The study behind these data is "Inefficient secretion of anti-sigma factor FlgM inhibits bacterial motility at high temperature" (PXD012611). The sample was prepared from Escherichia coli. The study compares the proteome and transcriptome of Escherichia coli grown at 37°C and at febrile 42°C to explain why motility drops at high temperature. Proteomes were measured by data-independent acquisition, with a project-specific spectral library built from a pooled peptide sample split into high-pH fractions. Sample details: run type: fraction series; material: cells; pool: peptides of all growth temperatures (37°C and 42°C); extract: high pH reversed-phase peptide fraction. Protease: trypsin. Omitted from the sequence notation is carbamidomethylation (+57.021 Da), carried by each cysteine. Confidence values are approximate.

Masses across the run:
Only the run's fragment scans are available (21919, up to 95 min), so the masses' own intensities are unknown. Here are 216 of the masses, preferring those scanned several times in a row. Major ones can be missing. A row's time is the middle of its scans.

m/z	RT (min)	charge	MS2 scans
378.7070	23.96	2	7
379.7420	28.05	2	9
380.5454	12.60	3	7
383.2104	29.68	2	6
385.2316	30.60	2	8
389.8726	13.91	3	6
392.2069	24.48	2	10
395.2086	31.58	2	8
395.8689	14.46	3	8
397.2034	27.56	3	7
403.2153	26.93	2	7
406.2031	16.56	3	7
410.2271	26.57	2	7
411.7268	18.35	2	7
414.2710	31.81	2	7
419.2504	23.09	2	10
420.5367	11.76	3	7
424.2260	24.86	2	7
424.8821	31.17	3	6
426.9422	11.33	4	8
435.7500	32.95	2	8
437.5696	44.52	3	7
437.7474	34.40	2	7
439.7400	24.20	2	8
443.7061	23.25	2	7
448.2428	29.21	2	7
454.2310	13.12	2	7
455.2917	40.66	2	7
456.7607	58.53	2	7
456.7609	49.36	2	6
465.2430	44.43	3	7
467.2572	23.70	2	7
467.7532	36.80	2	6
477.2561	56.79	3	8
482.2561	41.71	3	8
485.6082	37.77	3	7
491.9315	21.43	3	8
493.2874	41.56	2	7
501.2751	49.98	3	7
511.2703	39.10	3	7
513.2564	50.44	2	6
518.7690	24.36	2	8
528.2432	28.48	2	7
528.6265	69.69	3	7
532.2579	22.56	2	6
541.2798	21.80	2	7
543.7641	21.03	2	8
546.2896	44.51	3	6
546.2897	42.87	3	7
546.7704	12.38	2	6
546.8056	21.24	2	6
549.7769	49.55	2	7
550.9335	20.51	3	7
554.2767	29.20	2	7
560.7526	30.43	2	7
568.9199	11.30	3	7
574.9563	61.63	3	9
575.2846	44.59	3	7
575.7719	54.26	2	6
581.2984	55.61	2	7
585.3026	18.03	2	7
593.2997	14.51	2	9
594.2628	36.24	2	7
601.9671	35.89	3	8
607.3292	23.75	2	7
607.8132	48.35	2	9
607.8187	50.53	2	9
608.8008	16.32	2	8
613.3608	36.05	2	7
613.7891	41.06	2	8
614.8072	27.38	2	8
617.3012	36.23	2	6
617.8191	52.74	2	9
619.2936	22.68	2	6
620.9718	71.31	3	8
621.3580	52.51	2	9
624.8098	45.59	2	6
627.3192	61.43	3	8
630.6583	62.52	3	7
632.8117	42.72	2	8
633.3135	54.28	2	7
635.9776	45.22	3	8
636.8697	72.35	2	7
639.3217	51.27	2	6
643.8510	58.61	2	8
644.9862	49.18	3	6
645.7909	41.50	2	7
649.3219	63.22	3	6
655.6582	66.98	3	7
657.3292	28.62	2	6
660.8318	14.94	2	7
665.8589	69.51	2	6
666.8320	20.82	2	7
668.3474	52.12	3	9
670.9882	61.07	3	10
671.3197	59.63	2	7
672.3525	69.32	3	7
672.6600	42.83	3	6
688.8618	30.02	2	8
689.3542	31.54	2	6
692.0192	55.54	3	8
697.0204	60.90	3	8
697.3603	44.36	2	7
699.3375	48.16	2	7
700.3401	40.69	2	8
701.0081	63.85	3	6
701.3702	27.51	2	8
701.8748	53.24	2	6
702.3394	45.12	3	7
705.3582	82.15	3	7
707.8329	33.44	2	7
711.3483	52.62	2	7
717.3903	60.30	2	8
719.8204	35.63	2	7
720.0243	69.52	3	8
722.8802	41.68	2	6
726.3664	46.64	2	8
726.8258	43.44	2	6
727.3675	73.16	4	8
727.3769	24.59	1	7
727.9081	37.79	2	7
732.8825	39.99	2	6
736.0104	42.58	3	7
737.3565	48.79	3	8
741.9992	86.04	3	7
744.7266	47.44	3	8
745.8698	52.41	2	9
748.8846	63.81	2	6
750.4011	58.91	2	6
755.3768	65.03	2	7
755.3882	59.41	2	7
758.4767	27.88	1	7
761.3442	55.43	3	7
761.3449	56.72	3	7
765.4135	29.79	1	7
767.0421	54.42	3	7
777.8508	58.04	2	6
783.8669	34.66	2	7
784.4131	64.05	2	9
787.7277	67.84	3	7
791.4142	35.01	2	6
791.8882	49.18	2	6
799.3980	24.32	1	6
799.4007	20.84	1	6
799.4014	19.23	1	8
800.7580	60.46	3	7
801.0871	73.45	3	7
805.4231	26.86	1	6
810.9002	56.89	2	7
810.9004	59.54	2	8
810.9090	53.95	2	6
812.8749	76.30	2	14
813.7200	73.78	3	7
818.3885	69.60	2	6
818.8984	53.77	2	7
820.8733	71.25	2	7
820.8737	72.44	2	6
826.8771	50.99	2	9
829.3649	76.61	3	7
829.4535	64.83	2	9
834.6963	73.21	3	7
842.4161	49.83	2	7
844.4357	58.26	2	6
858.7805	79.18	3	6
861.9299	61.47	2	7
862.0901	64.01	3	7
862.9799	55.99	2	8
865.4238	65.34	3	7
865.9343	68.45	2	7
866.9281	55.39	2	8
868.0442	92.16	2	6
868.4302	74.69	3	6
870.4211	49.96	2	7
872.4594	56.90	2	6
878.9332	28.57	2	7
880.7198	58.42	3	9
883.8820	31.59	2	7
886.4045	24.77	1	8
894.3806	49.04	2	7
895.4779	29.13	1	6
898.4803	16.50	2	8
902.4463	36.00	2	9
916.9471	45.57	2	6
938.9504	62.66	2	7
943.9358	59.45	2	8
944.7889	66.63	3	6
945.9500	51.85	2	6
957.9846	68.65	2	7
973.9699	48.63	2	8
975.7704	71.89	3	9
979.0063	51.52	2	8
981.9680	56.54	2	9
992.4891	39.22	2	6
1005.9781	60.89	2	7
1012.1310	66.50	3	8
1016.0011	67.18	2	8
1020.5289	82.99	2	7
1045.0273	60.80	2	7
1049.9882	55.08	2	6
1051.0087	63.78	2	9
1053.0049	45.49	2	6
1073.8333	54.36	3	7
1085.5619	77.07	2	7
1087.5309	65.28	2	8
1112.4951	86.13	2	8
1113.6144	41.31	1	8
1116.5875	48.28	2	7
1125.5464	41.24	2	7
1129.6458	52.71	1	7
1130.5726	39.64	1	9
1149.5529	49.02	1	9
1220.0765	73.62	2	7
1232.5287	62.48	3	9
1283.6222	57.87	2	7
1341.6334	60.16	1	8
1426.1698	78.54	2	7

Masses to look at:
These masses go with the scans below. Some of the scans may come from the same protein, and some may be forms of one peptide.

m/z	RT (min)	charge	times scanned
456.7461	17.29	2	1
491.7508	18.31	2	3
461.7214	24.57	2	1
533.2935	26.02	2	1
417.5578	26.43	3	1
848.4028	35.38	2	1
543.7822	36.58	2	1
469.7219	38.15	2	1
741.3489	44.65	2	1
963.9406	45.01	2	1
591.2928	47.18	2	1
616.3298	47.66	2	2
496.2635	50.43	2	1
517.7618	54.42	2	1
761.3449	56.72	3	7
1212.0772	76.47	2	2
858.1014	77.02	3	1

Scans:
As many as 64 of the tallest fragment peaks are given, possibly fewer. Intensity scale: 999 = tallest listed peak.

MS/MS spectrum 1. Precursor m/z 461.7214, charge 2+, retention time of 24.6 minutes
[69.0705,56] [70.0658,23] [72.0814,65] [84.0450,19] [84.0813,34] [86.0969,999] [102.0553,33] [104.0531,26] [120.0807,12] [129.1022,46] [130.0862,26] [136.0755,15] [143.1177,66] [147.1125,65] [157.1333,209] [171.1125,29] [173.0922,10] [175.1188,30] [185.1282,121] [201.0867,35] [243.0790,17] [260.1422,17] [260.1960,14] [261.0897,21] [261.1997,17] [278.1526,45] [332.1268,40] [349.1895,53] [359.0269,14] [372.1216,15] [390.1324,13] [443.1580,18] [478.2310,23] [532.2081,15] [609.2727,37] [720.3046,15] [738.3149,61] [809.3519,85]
Fragment matches: immonium E-H2O 84.0450, immonium K-NH3 84.0813, immonium L/I 86.0969, immonium E 102.0553, immonium M 104.0531, y(1)-H2O 129.1022, y(1)-NH3 130.0862, y(1) 147.1125, a(2) 157.1333, int AE-CO 173.0922, b(2) 185.1282, int AE 201.0867, int EM-H2O 243.0790, y(2)-H2O 260.1422, int EM 261.0897, y(2) 278.1526, int AEM 332.1268, y(3) 349.1895, int EME-H2O 372.1216, int EME 390.1324, y(4) 478.2310, y(5) 609.2727, y(6)-H2O 720.3046, y(6) 738.3149, y(7) 809.3519
Candidate peptides:
#1 IAEMEAMK [very strong]
Source protein: Methyl-accepting chemotaxis protein III (trg, P05704)

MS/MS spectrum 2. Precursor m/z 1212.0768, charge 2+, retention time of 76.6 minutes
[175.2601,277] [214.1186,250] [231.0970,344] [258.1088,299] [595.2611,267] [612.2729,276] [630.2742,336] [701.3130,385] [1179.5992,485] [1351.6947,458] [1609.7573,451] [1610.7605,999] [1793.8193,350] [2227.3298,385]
Fragment matches: int AAA 214.1186, b(2) 231.0970, int EQ 258.1088, b(6)-H2O 612.2729, b(6) 630.2742, b(7) 701.3130, y(11) 1179.5992, y(13) 1351.6947, y(15) 1609.7573
Candidate peptides:
#1 TEEQAAAIEQ[Deamidated]TAASMEQ[Deamidated]LTATVK [strong]
Source protein: Methyl-accepting chemotaxis protein III (trg, P05704)

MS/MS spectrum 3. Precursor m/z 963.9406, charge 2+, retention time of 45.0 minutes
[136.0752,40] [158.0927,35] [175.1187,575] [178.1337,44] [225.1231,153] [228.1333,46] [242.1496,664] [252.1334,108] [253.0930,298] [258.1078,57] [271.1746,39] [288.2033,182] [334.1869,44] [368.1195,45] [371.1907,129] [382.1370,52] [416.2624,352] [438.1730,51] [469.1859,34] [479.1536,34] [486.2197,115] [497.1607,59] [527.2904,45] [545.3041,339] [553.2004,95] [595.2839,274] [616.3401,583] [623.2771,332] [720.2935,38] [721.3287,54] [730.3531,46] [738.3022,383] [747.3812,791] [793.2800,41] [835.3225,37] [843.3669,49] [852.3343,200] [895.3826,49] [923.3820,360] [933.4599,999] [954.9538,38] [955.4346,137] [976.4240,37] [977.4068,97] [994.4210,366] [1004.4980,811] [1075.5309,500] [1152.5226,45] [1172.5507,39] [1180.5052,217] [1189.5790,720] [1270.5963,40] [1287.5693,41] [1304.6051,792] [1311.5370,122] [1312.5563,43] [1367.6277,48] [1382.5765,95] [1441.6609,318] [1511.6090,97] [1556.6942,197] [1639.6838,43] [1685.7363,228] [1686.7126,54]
Fragment matches: y(1)-NH3 158.0927, y(1) 175.1187, b(2)-NH3 225.1231, b(2) 242.1496, int DH 253.0930, int QE 258.1078, y(2)-NH3 271.1746, y(2) 288.2033, int DHD 368.1195, b(3) 371.1907, int EDH 382.1370, y(3) 416.2624, int HDNA 438.1730, b(4)-NH3 469.1859, b(4) 486.2197, int EDHD 497.1607, y(4)-H2O 527.2904, y(4) 545.3041, y(10)++ 595.2839, y(5) 616.3401, b(5) 623.2771, b(6)-H2O 720.2935, y(12)++ 721.3287, y(6)-NH3 730.3531, b(6) 738.3022, y(6) 747.3812, b(7)-NH3 835.3225, y(14)++ 843.3669, b(7) 852.3343, b(8) 923.3820, y(7) 933.4599, precursor-NH3++ 955.4346, b(9)-H2O 976.4240, b(9)-NH3 977.4068, b(9) 994.4210, y(8) 1004.4980, y(9) 1075.5309, y(10)-NH3 1172.5507, b(10) 1180.5052, y(10) 1189.5790, y(11)-NH3 1287.5693, y(11) 1304.6051, b(11) 1311.5370, b(12) 1382.5765, y(12) 1441.6609, b(13) 1511.6090, y(13) 1556.6942, b(14) 1639.6838, y(14) 1685.7363
Candidate peptides:
#1 LQEDHDNAAWMAEQLR [very strong]
Source protein: Low specificity L-threonine aldolase (ltaE, P75823)

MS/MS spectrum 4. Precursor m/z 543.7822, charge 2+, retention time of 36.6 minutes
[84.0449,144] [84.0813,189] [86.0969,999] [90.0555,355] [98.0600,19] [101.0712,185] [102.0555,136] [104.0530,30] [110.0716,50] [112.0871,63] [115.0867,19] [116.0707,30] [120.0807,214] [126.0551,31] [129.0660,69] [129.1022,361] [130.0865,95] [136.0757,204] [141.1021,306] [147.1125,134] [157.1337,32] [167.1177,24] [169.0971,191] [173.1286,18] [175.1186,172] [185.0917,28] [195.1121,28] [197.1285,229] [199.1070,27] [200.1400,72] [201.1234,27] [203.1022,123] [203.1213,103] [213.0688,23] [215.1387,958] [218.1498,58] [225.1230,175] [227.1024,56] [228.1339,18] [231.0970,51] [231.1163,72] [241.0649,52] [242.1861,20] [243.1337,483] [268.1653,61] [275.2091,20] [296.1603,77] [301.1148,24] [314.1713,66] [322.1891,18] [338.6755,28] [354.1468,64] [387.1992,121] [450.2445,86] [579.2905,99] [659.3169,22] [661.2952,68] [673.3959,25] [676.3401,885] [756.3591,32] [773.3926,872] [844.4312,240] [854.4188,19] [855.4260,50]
Fragment matches: immonium E-H2O 84.0449, immonium L/I 86.0969, immonium Q 101.0712, a(1) 102.0555, immonium R-NH3 112.0871, immonium F 120.0807, int AP-CO 141.1021, int PP-CO 167.1177, int AP 169.0971, y(1) 175.1186, int PP 195.1121, int PE-CO 199.1070, a(2) 215.1387, b(2)-H2O 225.1230, int PE 227.1024, b(2) 243.1337, b(3)-H2O 296.1603, b(3) 314.1713, y(2) 322.1891, y(5)++ 338.6755, y(6)++ 387.1992, y(3) 450.2445, y(4) 579.2905, y(5)-NH3 659.3169, y(5) 676.3401, y(6)-NH3 756.3591, y(6) 773.3926, y(7) 844.4312
Candidate peptides:
#1 ELAPPEQFR [very strong]
Source protein: Kdo(2)-lipid A phosphoethanolamine 7''-transferase (eptB, P37661)

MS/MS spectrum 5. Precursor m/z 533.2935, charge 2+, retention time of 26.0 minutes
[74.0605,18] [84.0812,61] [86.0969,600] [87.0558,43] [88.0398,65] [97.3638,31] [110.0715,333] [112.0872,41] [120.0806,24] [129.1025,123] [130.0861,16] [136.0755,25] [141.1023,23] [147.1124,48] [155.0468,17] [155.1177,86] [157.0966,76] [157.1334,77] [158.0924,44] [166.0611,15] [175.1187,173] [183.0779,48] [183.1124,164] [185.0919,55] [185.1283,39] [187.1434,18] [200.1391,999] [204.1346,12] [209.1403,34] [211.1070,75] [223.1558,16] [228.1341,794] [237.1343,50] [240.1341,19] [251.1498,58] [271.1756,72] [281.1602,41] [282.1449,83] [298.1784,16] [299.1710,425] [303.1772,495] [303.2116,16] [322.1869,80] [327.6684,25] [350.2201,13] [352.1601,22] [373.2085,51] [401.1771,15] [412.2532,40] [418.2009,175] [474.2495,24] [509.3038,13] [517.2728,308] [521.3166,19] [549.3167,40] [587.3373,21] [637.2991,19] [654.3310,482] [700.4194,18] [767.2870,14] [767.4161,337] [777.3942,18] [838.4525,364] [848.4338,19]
Fragment matches: immonium L/I 86.0969, a(1) 87.0558, immonium D 88.0398, immonium H 110.0715, immonium R-NH3 112.0872, int LA-CO 157.1334, y(1)-NH3 158.0924, y(1) 175.1187, int LA 185.1283, a(2) 200.1391, int HV-CO 209.1403, b(2)-NH3 211.1070, int LH-CO 223.1558, b(2) 228.1341, int HV 237.1343, int LH 251.1498, a(3) 271.1756, b(3)-H2O 281.1602, b(3)-NH3 282.1449, b(3) 299.1710, y(3) 303.1772, int ALH 322.1869, y(6)++ 327.6684, int LHV 350.2201, int HVD 352.1601, y(4)-NH3 401.1771, b(4) 412.2532, y(4) 418.2009, y(5) 517.2728, a(5) 521.3166, b(5) 549.3167, y(6)-NH3 637.2991, y(6) 654.3310, y(7) 767.4161, y(8) 838.4525
Candidate peptides:
#1 NLALHVDGAR [very strong]
Source protein: Low specificity L-threonine aldolase (ltaE, P75823)

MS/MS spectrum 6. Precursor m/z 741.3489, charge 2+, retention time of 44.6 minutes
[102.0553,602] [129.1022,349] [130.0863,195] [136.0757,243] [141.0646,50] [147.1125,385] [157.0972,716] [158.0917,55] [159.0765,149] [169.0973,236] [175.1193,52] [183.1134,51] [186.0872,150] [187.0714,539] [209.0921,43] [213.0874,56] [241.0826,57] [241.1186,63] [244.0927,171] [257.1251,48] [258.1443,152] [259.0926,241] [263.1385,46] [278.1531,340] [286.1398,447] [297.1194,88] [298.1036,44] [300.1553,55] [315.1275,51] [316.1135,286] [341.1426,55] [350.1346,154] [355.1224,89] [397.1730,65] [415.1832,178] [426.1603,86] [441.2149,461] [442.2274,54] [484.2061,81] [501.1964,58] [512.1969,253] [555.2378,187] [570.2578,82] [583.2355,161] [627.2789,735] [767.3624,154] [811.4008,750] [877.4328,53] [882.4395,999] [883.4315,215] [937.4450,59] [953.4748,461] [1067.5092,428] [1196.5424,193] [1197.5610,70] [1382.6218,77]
Fragment matches: immonium E 102.0553, a(2) 129.1022, y(1)-NH3 130.0863, immonium Y 136.0757, y(1) 147.1125, b(2) 157.0972, int NA-CO 158.0917, int GE-CO 159.0765, int NA 186.0872, int GE 187.0714, int EE-H2O 241.0826, int EN 244.0927, int NAA 257.1251, a(3) 258.1443, int EE 259.0926, y(2) 278.1531, b(3) 286.1398, int ENA-H2O 297.1194, int GEE-H2O 298.1036, int LGE 300.1553, int ENA 315.1275, int GEE 316.1135, int GEY 350.1346, b(4)-H2O 397.1730, b(4) 415.1832, y(3) 441.2149, b(5)-NH3 512.1969, y(4) 570.2578, b(6)-NH3 583.2355, y(5) 627.2789, y(7) 811.4008, y(8) 882.4395, y(9) 953.4748, y(10) 1067.5092, y(13) 1382.6218
Candidate peptides:
#1 VGEENAAALGEYMK [very strong]
Source protein: Low specificity L-threonine aldolase (ltaE, P75823)

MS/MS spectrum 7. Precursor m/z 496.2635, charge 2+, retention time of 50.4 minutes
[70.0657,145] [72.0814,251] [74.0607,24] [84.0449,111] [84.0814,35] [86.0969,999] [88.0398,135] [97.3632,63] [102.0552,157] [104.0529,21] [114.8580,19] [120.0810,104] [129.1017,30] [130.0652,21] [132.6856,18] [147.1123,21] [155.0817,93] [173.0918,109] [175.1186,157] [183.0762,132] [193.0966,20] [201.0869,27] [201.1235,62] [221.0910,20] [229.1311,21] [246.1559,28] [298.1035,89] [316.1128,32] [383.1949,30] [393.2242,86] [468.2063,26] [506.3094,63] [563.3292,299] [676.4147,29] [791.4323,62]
Fragment matches: immonium E-H2O 84.0449, immonium L/I 86.0969, immonium D 88.0398, a(1) 102.0552, immonium F 120.0810, a(2) 173.0918, y(1) 175.1186, b(2)-H2O 183.0762, b(2) 201.0869, y(2)-NH3 229.1311, y(2) 246.1559, b(3)-H2O 298.1035, b(3) 316.1128, y(3) 393.2242, b(5)-H2O 468.2063, y(4) 506.3094, y(5) 563.3292, y(6) 676.4147
Candidate peptides:
#1 EADLGLFAR [very strong]
Source protein: Flagellar biosynthetic protein FliP (fliP, P0AC06)

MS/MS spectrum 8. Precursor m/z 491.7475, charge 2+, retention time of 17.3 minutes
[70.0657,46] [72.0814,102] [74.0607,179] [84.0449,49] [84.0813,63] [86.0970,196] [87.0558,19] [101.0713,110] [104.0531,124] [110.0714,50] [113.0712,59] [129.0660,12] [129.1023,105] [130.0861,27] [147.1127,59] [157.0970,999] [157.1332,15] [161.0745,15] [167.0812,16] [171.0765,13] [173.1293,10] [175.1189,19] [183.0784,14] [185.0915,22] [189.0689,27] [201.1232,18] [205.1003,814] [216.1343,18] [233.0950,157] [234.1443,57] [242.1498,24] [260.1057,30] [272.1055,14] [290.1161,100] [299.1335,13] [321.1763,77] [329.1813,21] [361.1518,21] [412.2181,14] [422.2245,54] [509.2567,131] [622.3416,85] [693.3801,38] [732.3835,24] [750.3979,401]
Fragment matches: a(1) 74.0607, immonium K-NH3 84.0813, immonium L/I 86.0970, int GA-CO 101.0713, immonium M 104.0531, int GA 129.0660, y(1)-H2O 129.1023, y(1)-NH3 130.0861, y(1) 147.1127, int MG-CO 161.0745, int IS-CO 173.1293, int MG 189.0689, int IS 201.1232, a(2) 205.1003, y(2)-H2O 216.1343, b(2) 233.0950, y(2) 234.1443, int GAI 242.1498, int MGA 260.1057, b(3)-H2O 272.1055, b(3) 290.1161, y(3) 321.1763, int GAIS 329.1813, b(4) 361.1518, y(4) 422.2245, y(5) 509.2567, y(6) 622.3416, y(7) 693.3801, y(8)-H2O 732.3835, y(8) 750.3979
Candidate peptides:
#1 TMGAISTSSK [very strong]
Source protein: Methyl-accepting chemotaxis protein III (trg, P05704)

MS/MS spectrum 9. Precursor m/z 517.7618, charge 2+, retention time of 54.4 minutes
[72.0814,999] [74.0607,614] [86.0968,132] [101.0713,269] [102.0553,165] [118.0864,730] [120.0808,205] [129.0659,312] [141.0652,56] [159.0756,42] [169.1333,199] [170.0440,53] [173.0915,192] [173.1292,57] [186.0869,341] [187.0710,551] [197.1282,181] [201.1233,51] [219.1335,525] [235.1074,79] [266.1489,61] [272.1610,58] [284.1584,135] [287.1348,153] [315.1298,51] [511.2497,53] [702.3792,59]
Fragment matches: immonium V 72.0814, immonium T 74.0607, a(2) 101.0713, immonium E 102.0553, y(1) 118.0864, immonium F 120.0808, b(2) 129.0659, int GE-CO 159.0756, int PV-CO 169.1333, int AT 173.0915, b(3) 186.0869, int GE 187.0710, int PV 197.1282, y(2)-H2O 201.1233, y(2) 219.1335, int SF 235.1074, int PVS-H2O 266.1489, y(3)-H2O 272.1610, int PVS 284.1584, a(4) 287.1348, b(4) 315.1298, b(6) 511.2497, y(7)-H2O 702.3792
Candidate peptides:
#1 GAGEPVSFATV [very strong]
Source protein: Methyl-accepting chemotaxis protein III (trg, P05704)

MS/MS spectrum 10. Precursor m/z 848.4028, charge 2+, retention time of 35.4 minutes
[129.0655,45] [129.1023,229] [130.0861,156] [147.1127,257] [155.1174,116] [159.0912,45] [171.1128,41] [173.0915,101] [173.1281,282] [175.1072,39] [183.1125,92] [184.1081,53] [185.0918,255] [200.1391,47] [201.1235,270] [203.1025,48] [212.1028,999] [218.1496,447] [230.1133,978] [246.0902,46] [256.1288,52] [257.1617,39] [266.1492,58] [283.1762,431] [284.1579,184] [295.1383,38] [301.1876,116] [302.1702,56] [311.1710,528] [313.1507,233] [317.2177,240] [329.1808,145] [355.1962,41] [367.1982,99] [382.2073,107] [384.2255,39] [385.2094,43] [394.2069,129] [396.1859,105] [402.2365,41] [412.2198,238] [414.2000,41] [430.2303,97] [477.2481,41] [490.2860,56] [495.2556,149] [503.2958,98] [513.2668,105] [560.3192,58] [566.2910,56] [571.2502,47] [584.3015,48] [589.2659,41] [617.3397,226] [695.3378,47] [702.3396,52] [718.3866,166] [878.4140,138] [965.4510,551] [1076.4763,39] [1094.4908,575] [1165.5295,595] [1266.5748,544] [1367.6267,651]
Fragment matches: b(2) 129.0655, y(1)-H2O 129.1023, y(1)-NH3 130.0861, y(1) 147.1127, immonium W 159.0912, int VA 171.1128, int AT 173.0915, int TT-CO 175.1072, int TT-H2O 185.0918, y(2)-H2O 200.1391, y(2)-NH3 201.1235, int TT 203.1025, b(3)-H2O 212.1028, y(2) 218.1496, b(3) 230.1133, int TVT-H2O 284.1579, a(4) 301.1876, int TVT 302.1702, b(4)-H2O 311.1710, y(3) 317.2177, b(4) 329.1808, a(5) 402.2365, b(5)-H2O 412.2198, b(5) 430.2303, y(4) 503.2958, b(6)-H2O 513.2668, y(5) 560.3192, b(7)-H2O 584.3015, y(6) 617.3397, y(7) 718.3866, y(8) 878.4140, y(9) 965.4510, y(10)-H2O 1076.4763, y(10) 1094.4908, y(11) 1165.5295, y(12) 1266.5748, y(13) 1367.6267
Candidate peptides:
#1 GATVTTAESCTGGWVAK [very strong]
Source protein: Nicotinamide-nucleotide amidohydrolase PncC (pncC, P0A6G3)

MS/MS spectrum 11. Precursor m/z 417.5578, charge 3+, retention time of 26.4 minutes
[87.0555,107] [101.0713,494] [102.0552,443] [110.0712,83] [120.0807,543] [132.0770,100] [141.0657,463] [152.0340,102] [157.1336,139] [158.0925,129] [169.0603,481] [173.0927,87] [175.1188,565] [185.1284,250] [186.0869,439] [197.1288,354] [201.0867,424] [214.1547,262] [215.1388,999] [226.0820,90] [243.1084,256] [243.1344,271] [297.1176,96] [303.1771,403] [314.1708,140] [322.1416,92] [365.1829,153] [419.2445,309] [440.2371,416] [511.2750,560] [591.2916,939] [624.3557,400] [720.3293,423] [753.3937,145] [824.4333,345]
Fragment matches: immonium N 87.0555, immonium Q 101.0713, immonium E 102.0552, immonium H 110.0712, a(2) 158.0925, b(2)-NH3 169.0603, y(1) 175.1188, b(2) 186.0869, b(3)-NH3 297.1176, y(2) 303.1771, int LAE 314.1708, y(3) 440.2371, y(4) 511.2750, y(5) 624.3557, y(6) 753.3937, y(7) 824.4333
Candidate peptides:
#1 ANQLAELAHQR [very strong]
Source protein: Methyl-accepting chemotaxis protein III (trg, P05704)

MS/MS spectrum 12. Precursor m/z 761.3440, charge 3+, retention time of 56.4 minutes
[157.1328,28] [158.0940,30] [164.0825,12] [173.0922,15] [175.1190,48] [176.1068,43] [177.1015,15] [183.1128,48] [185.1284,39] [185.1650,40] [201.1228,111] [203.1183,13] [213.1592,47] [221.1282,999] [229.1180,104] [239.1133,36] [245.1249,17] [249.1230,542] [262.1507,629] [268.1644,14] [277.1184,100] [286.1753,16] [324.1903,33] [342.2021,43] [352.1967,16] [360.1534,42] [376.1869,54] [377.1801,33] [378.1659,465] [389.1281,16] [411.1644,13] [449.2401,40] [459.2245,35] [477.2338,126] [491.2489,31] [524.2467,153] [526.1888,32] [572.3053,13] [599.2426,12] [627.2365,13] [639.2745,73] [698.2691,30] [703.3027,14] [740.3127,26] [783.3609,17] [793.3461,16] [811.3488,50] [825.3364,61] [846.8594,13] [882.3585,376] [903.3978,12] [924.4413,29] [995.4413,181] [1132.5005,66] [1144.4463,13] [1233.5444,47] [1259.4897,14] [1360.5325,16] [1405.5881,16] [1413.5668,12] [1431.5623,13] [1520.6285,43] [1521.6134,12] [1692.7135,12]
Fragment matches: none
Candidate peptides: no reliable match

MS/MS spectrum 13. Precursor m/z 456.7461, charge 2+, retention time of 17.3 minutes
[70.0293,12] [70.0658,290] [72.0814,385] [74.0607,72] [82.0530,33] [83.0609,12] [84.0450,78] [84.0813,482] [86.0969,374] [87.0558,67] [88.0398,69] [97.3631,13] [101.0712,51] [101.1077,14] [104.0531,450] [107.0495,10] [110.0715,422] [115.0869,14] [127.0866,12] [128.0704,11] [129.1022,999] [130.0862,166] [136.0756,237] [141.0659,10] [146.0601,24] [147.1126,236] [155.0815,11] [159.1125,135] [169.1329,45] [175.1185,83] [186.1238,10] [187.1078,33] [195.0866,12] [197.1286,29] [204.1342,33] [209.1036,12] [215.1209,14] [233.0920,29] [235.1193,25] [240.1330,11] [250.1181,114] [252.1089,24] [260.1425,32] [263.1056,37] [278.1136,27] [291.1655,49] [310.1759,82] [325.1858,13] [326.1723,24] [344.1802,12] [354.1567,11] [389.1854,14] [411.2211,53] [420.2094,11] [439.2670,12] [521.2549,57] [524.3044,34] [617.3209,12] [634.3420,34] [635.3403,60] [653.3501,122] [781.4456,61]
Fragment matches: immonium T 74.0607, immonium E-H2O 84.0450, immonium K-NH3 84.0813, immonium L/I 86.0969, immonium K 101.1077, immonium M 104.0531, y(1)-H2O 129.1022, y(1)-NH3 130.0862, immonium Y 136.0756, y(1) 147.1126, b(2) 260.1425, y(2) 310.1759, int ELT-H2O 326.1723, int ELT 344.1802, b(3) 389.1854, y(3) 411.2211, y(4) 524.3044, y(5)-H2O 635.3403, y(5) 653.3501, y(6) 781.4456
Candidate peptides:
#1 MKELTYK [very strong]
Source protein: Phosphoribosylaminoimidazole-succinocarboxamide synthase (purC, P0A7D9)

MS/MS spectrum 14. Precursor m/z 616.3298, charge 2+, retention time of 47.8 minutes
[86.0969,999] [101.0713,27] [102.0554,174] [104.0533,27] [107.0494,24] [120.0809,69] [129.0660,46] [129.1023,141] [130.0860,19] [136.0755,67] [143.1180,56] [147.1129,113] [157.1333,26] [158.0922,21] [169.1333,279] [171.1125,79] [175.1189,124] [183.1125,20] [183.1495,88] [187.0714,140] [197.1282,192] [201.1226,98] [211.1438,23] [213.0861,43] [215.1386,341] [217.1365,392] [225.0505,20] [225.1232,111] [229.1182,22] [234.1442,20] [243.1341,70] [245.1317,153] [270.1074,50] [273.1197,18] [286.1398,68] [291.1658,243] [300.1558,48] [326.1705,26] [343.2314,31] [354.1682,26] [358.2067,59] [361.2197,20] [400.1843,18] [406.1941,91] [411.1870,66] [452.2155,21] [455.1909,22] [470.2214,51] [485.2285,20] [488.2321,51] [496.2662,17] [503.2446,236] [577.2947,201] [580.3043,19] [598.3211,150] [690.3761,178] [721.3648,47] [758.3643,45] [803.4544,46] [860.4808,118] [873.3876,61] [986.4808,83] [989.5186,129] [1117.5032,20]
Fragment matches: immonium L/I 86.0969, a(1) 102.0554, int GL-CO 143.1180, y(1)-NH3 158.0922, int GL 171.1125, y(1) 175.1189, int IS-H2O 183.1125, int EG 187.0714, int IS 201.1226, a(2) 215.1386, b(2)-H2O 225.1232, b(2) 243.1341, int IEG 300.1558, b(3)-H2O 354.1682, y(3) 361.2197, b(4)-H2O 411.1870, y(5) 577.2947, y(6) 690.3761, y(7) 803.4544, y(8) 860.4808, y(9) 989.5186
Candidate peptides:
#1 EIEGLISESVR [very strong]
Source protein: Methyl-accepting chemotaxis protein III (trg, P05704)

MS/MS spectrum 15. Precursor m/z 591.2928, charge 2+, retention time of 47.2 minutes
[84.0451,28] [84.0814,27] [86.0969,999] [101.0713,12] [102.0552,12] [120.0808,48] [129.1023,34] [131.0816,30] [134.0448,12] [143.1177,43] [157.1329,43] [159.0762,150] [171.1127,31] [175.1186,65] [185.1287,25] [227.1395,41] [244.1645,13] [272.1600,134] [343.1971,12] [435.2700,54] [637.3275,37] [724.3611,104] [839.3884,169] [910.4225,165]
Fragment matches: immonium L/I 86.0969, immonium F 120.0808, a(2) 131.0816, int GL-CO 143.1177, int LA-CO 157.1329, b(2) 159.0762, int GL 171.1127, y(1) 175.1186, int LA 185.1287, a(3) 244.1645, b(3) 272.1600, b(4) 343.1971, y(3) 435.2700, y(5) 637.3275, y(6) 724.3611, y(7) 839.3884, y(8) 910.4225
Candidate peptides:
#1 TGLAN[Deamidated]SSDFLR [very strong]
Source protein: Methyl-accepting chemotaxis protein III (trg, P05704)

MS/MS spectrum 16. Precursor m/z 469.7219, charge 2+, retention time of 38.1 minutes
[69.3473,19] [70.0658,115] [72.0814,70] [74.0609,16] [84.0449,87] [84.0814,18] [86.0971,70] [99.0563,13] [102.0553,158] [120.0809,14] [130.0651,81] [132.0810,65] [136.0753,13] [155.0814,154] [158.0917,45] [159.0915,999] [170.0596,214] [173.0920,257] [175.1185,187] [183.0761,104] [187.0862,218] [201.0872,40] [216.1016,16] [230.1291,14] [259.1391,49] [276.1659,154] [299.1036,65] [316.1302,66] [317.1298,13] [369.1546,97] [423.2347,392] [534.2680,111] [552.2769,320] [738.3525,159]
Fragment matches: immonium T 74.0609, immonium E-H2O 84.0449, a(1) 102.0553, immonium F 120.0809, y(1)-NH3 158.0917, immonium W 159.0915, a(2) 173.0920, y(1) 175.1185, b(2)-H2O 183.0761, b(2) 201.0872, y(2)-NH3 259.1391, y(2) 276.1659, int WE 316.1302, b(3)-H2O 369.1546, y(3) 423.2347, y(4)-H2O 534.2680, y(4) 552.2769, y(5) 738.3525
Candidate peptides:
#1 EAWEFTR [very strong]
Source protein: Low specificity L-threonine aldolase (ltaE, P75823)

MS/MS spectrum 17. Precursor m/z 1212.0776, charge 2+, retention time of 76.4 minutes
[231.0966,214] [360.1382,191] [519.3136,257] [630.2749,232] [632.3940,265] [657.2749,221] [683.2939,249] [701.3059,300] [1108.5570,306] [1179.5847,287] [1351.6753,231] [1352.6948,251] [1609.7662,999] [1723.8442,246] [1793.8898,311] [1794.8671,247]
The same precursor as scan 2 and at about the same time. Recurring here: that scan's b(2), b(6), b(7), y(11), y(13) and y(15).
Fragment matches: b(2) 231.0966, b(3) 360.1382, y(5) 519.3136, b(6) 630.2749, y(6) 632.3940, b(7)-H2O 683.2939, b(7) 701.3059, y(10) 1108.5570, y(11) 1179.5847, y(13) 1351.6753, y(15) 1609.7662, y(17) 1793.8898
Candidate peptides:
#1 TEEQAAAIEQ[Deamidated]TAASMEQ[Deamidated]LTATVK [strong]
Source protein: Methyl-accepting chemotaxis protein III (trg, P05704)

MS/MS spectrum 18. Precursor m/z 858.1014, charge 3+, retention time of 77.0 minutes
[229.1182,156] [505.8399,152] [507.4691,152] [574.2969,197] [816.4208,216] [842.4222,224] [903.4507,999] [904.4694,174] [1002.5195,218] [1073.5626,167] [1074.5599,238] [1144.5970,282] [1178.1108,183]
Fragment matches: int VE 229.1182, y(5) 574.2969, y(7) 816.4208, y(8) 903.4507, y(9) 1002.5195, y(10) 1073.5626, y(11) 1144.5970
Candidate peptides:
#1 VTQQNASLVEEASAAAVSLEEQAAR [strong]
Source protein: Methyl-accepting chemotaxis protein III (trg, P05704)

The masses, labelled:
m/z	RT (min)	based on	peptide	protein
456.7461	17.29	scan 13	MKELTYK	purC
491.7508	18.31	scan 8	TMGAISTSSK	trg
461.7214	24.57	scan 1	IAEMEAMK	trg
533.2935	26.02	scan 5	NLALHVDGAR	ltaE
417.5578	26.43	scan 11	ANQLAELAHQR	trg
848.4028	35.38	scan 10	GATVTTAESCTGGWVAK	pncC
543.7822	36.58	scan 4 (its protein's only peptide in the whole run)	ELAPPEQFR	eptB (rests on one peptide)
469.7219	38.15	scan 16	EAWEFTR	ltaE
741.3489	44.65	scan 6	VGEENAAALGEYMK	ltaE
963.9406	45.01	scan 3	LQEDHDNAAWMAEQLR	ltaE
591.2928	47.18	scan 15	TGLAN[Deamidated]SSDFLR	trg
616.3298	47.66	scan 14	EIEGLISESVR	trg
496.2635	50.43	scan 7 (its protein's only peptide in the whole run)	EADLGLFAR	fliP (rests on one peptide)
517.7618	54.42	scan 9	GAGEPVSFATV	trg
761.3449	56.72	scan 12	unknown	-
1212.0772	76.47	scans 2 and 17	TEEQAAAIEQ[Deamidated]TAASMEQ[Deamidated]LTATVK	trg
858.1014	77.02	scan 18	VTQQNASLVEEASAAAVSLEEQAAR	trg

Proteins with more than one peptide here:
- Scans 1, 2, 8, 9, 11, 14, 15, 17 and 18: 8 peptides of Methyl-accepting chemotaxis protein III (trg, P05704). These scans cover residues 61-71, 86-93, 186-196, 303-325, 358-367, 424-434, 491-515 and 536-546 of its 546 residues.
- Scans 3, 5, 6 and 16: 4 peptides of Low specificity L-threonine aldolase (ltaE, P75823). These scans cover residues 151-157, 160-169, 249-264 and 282-295 of its 333 residues.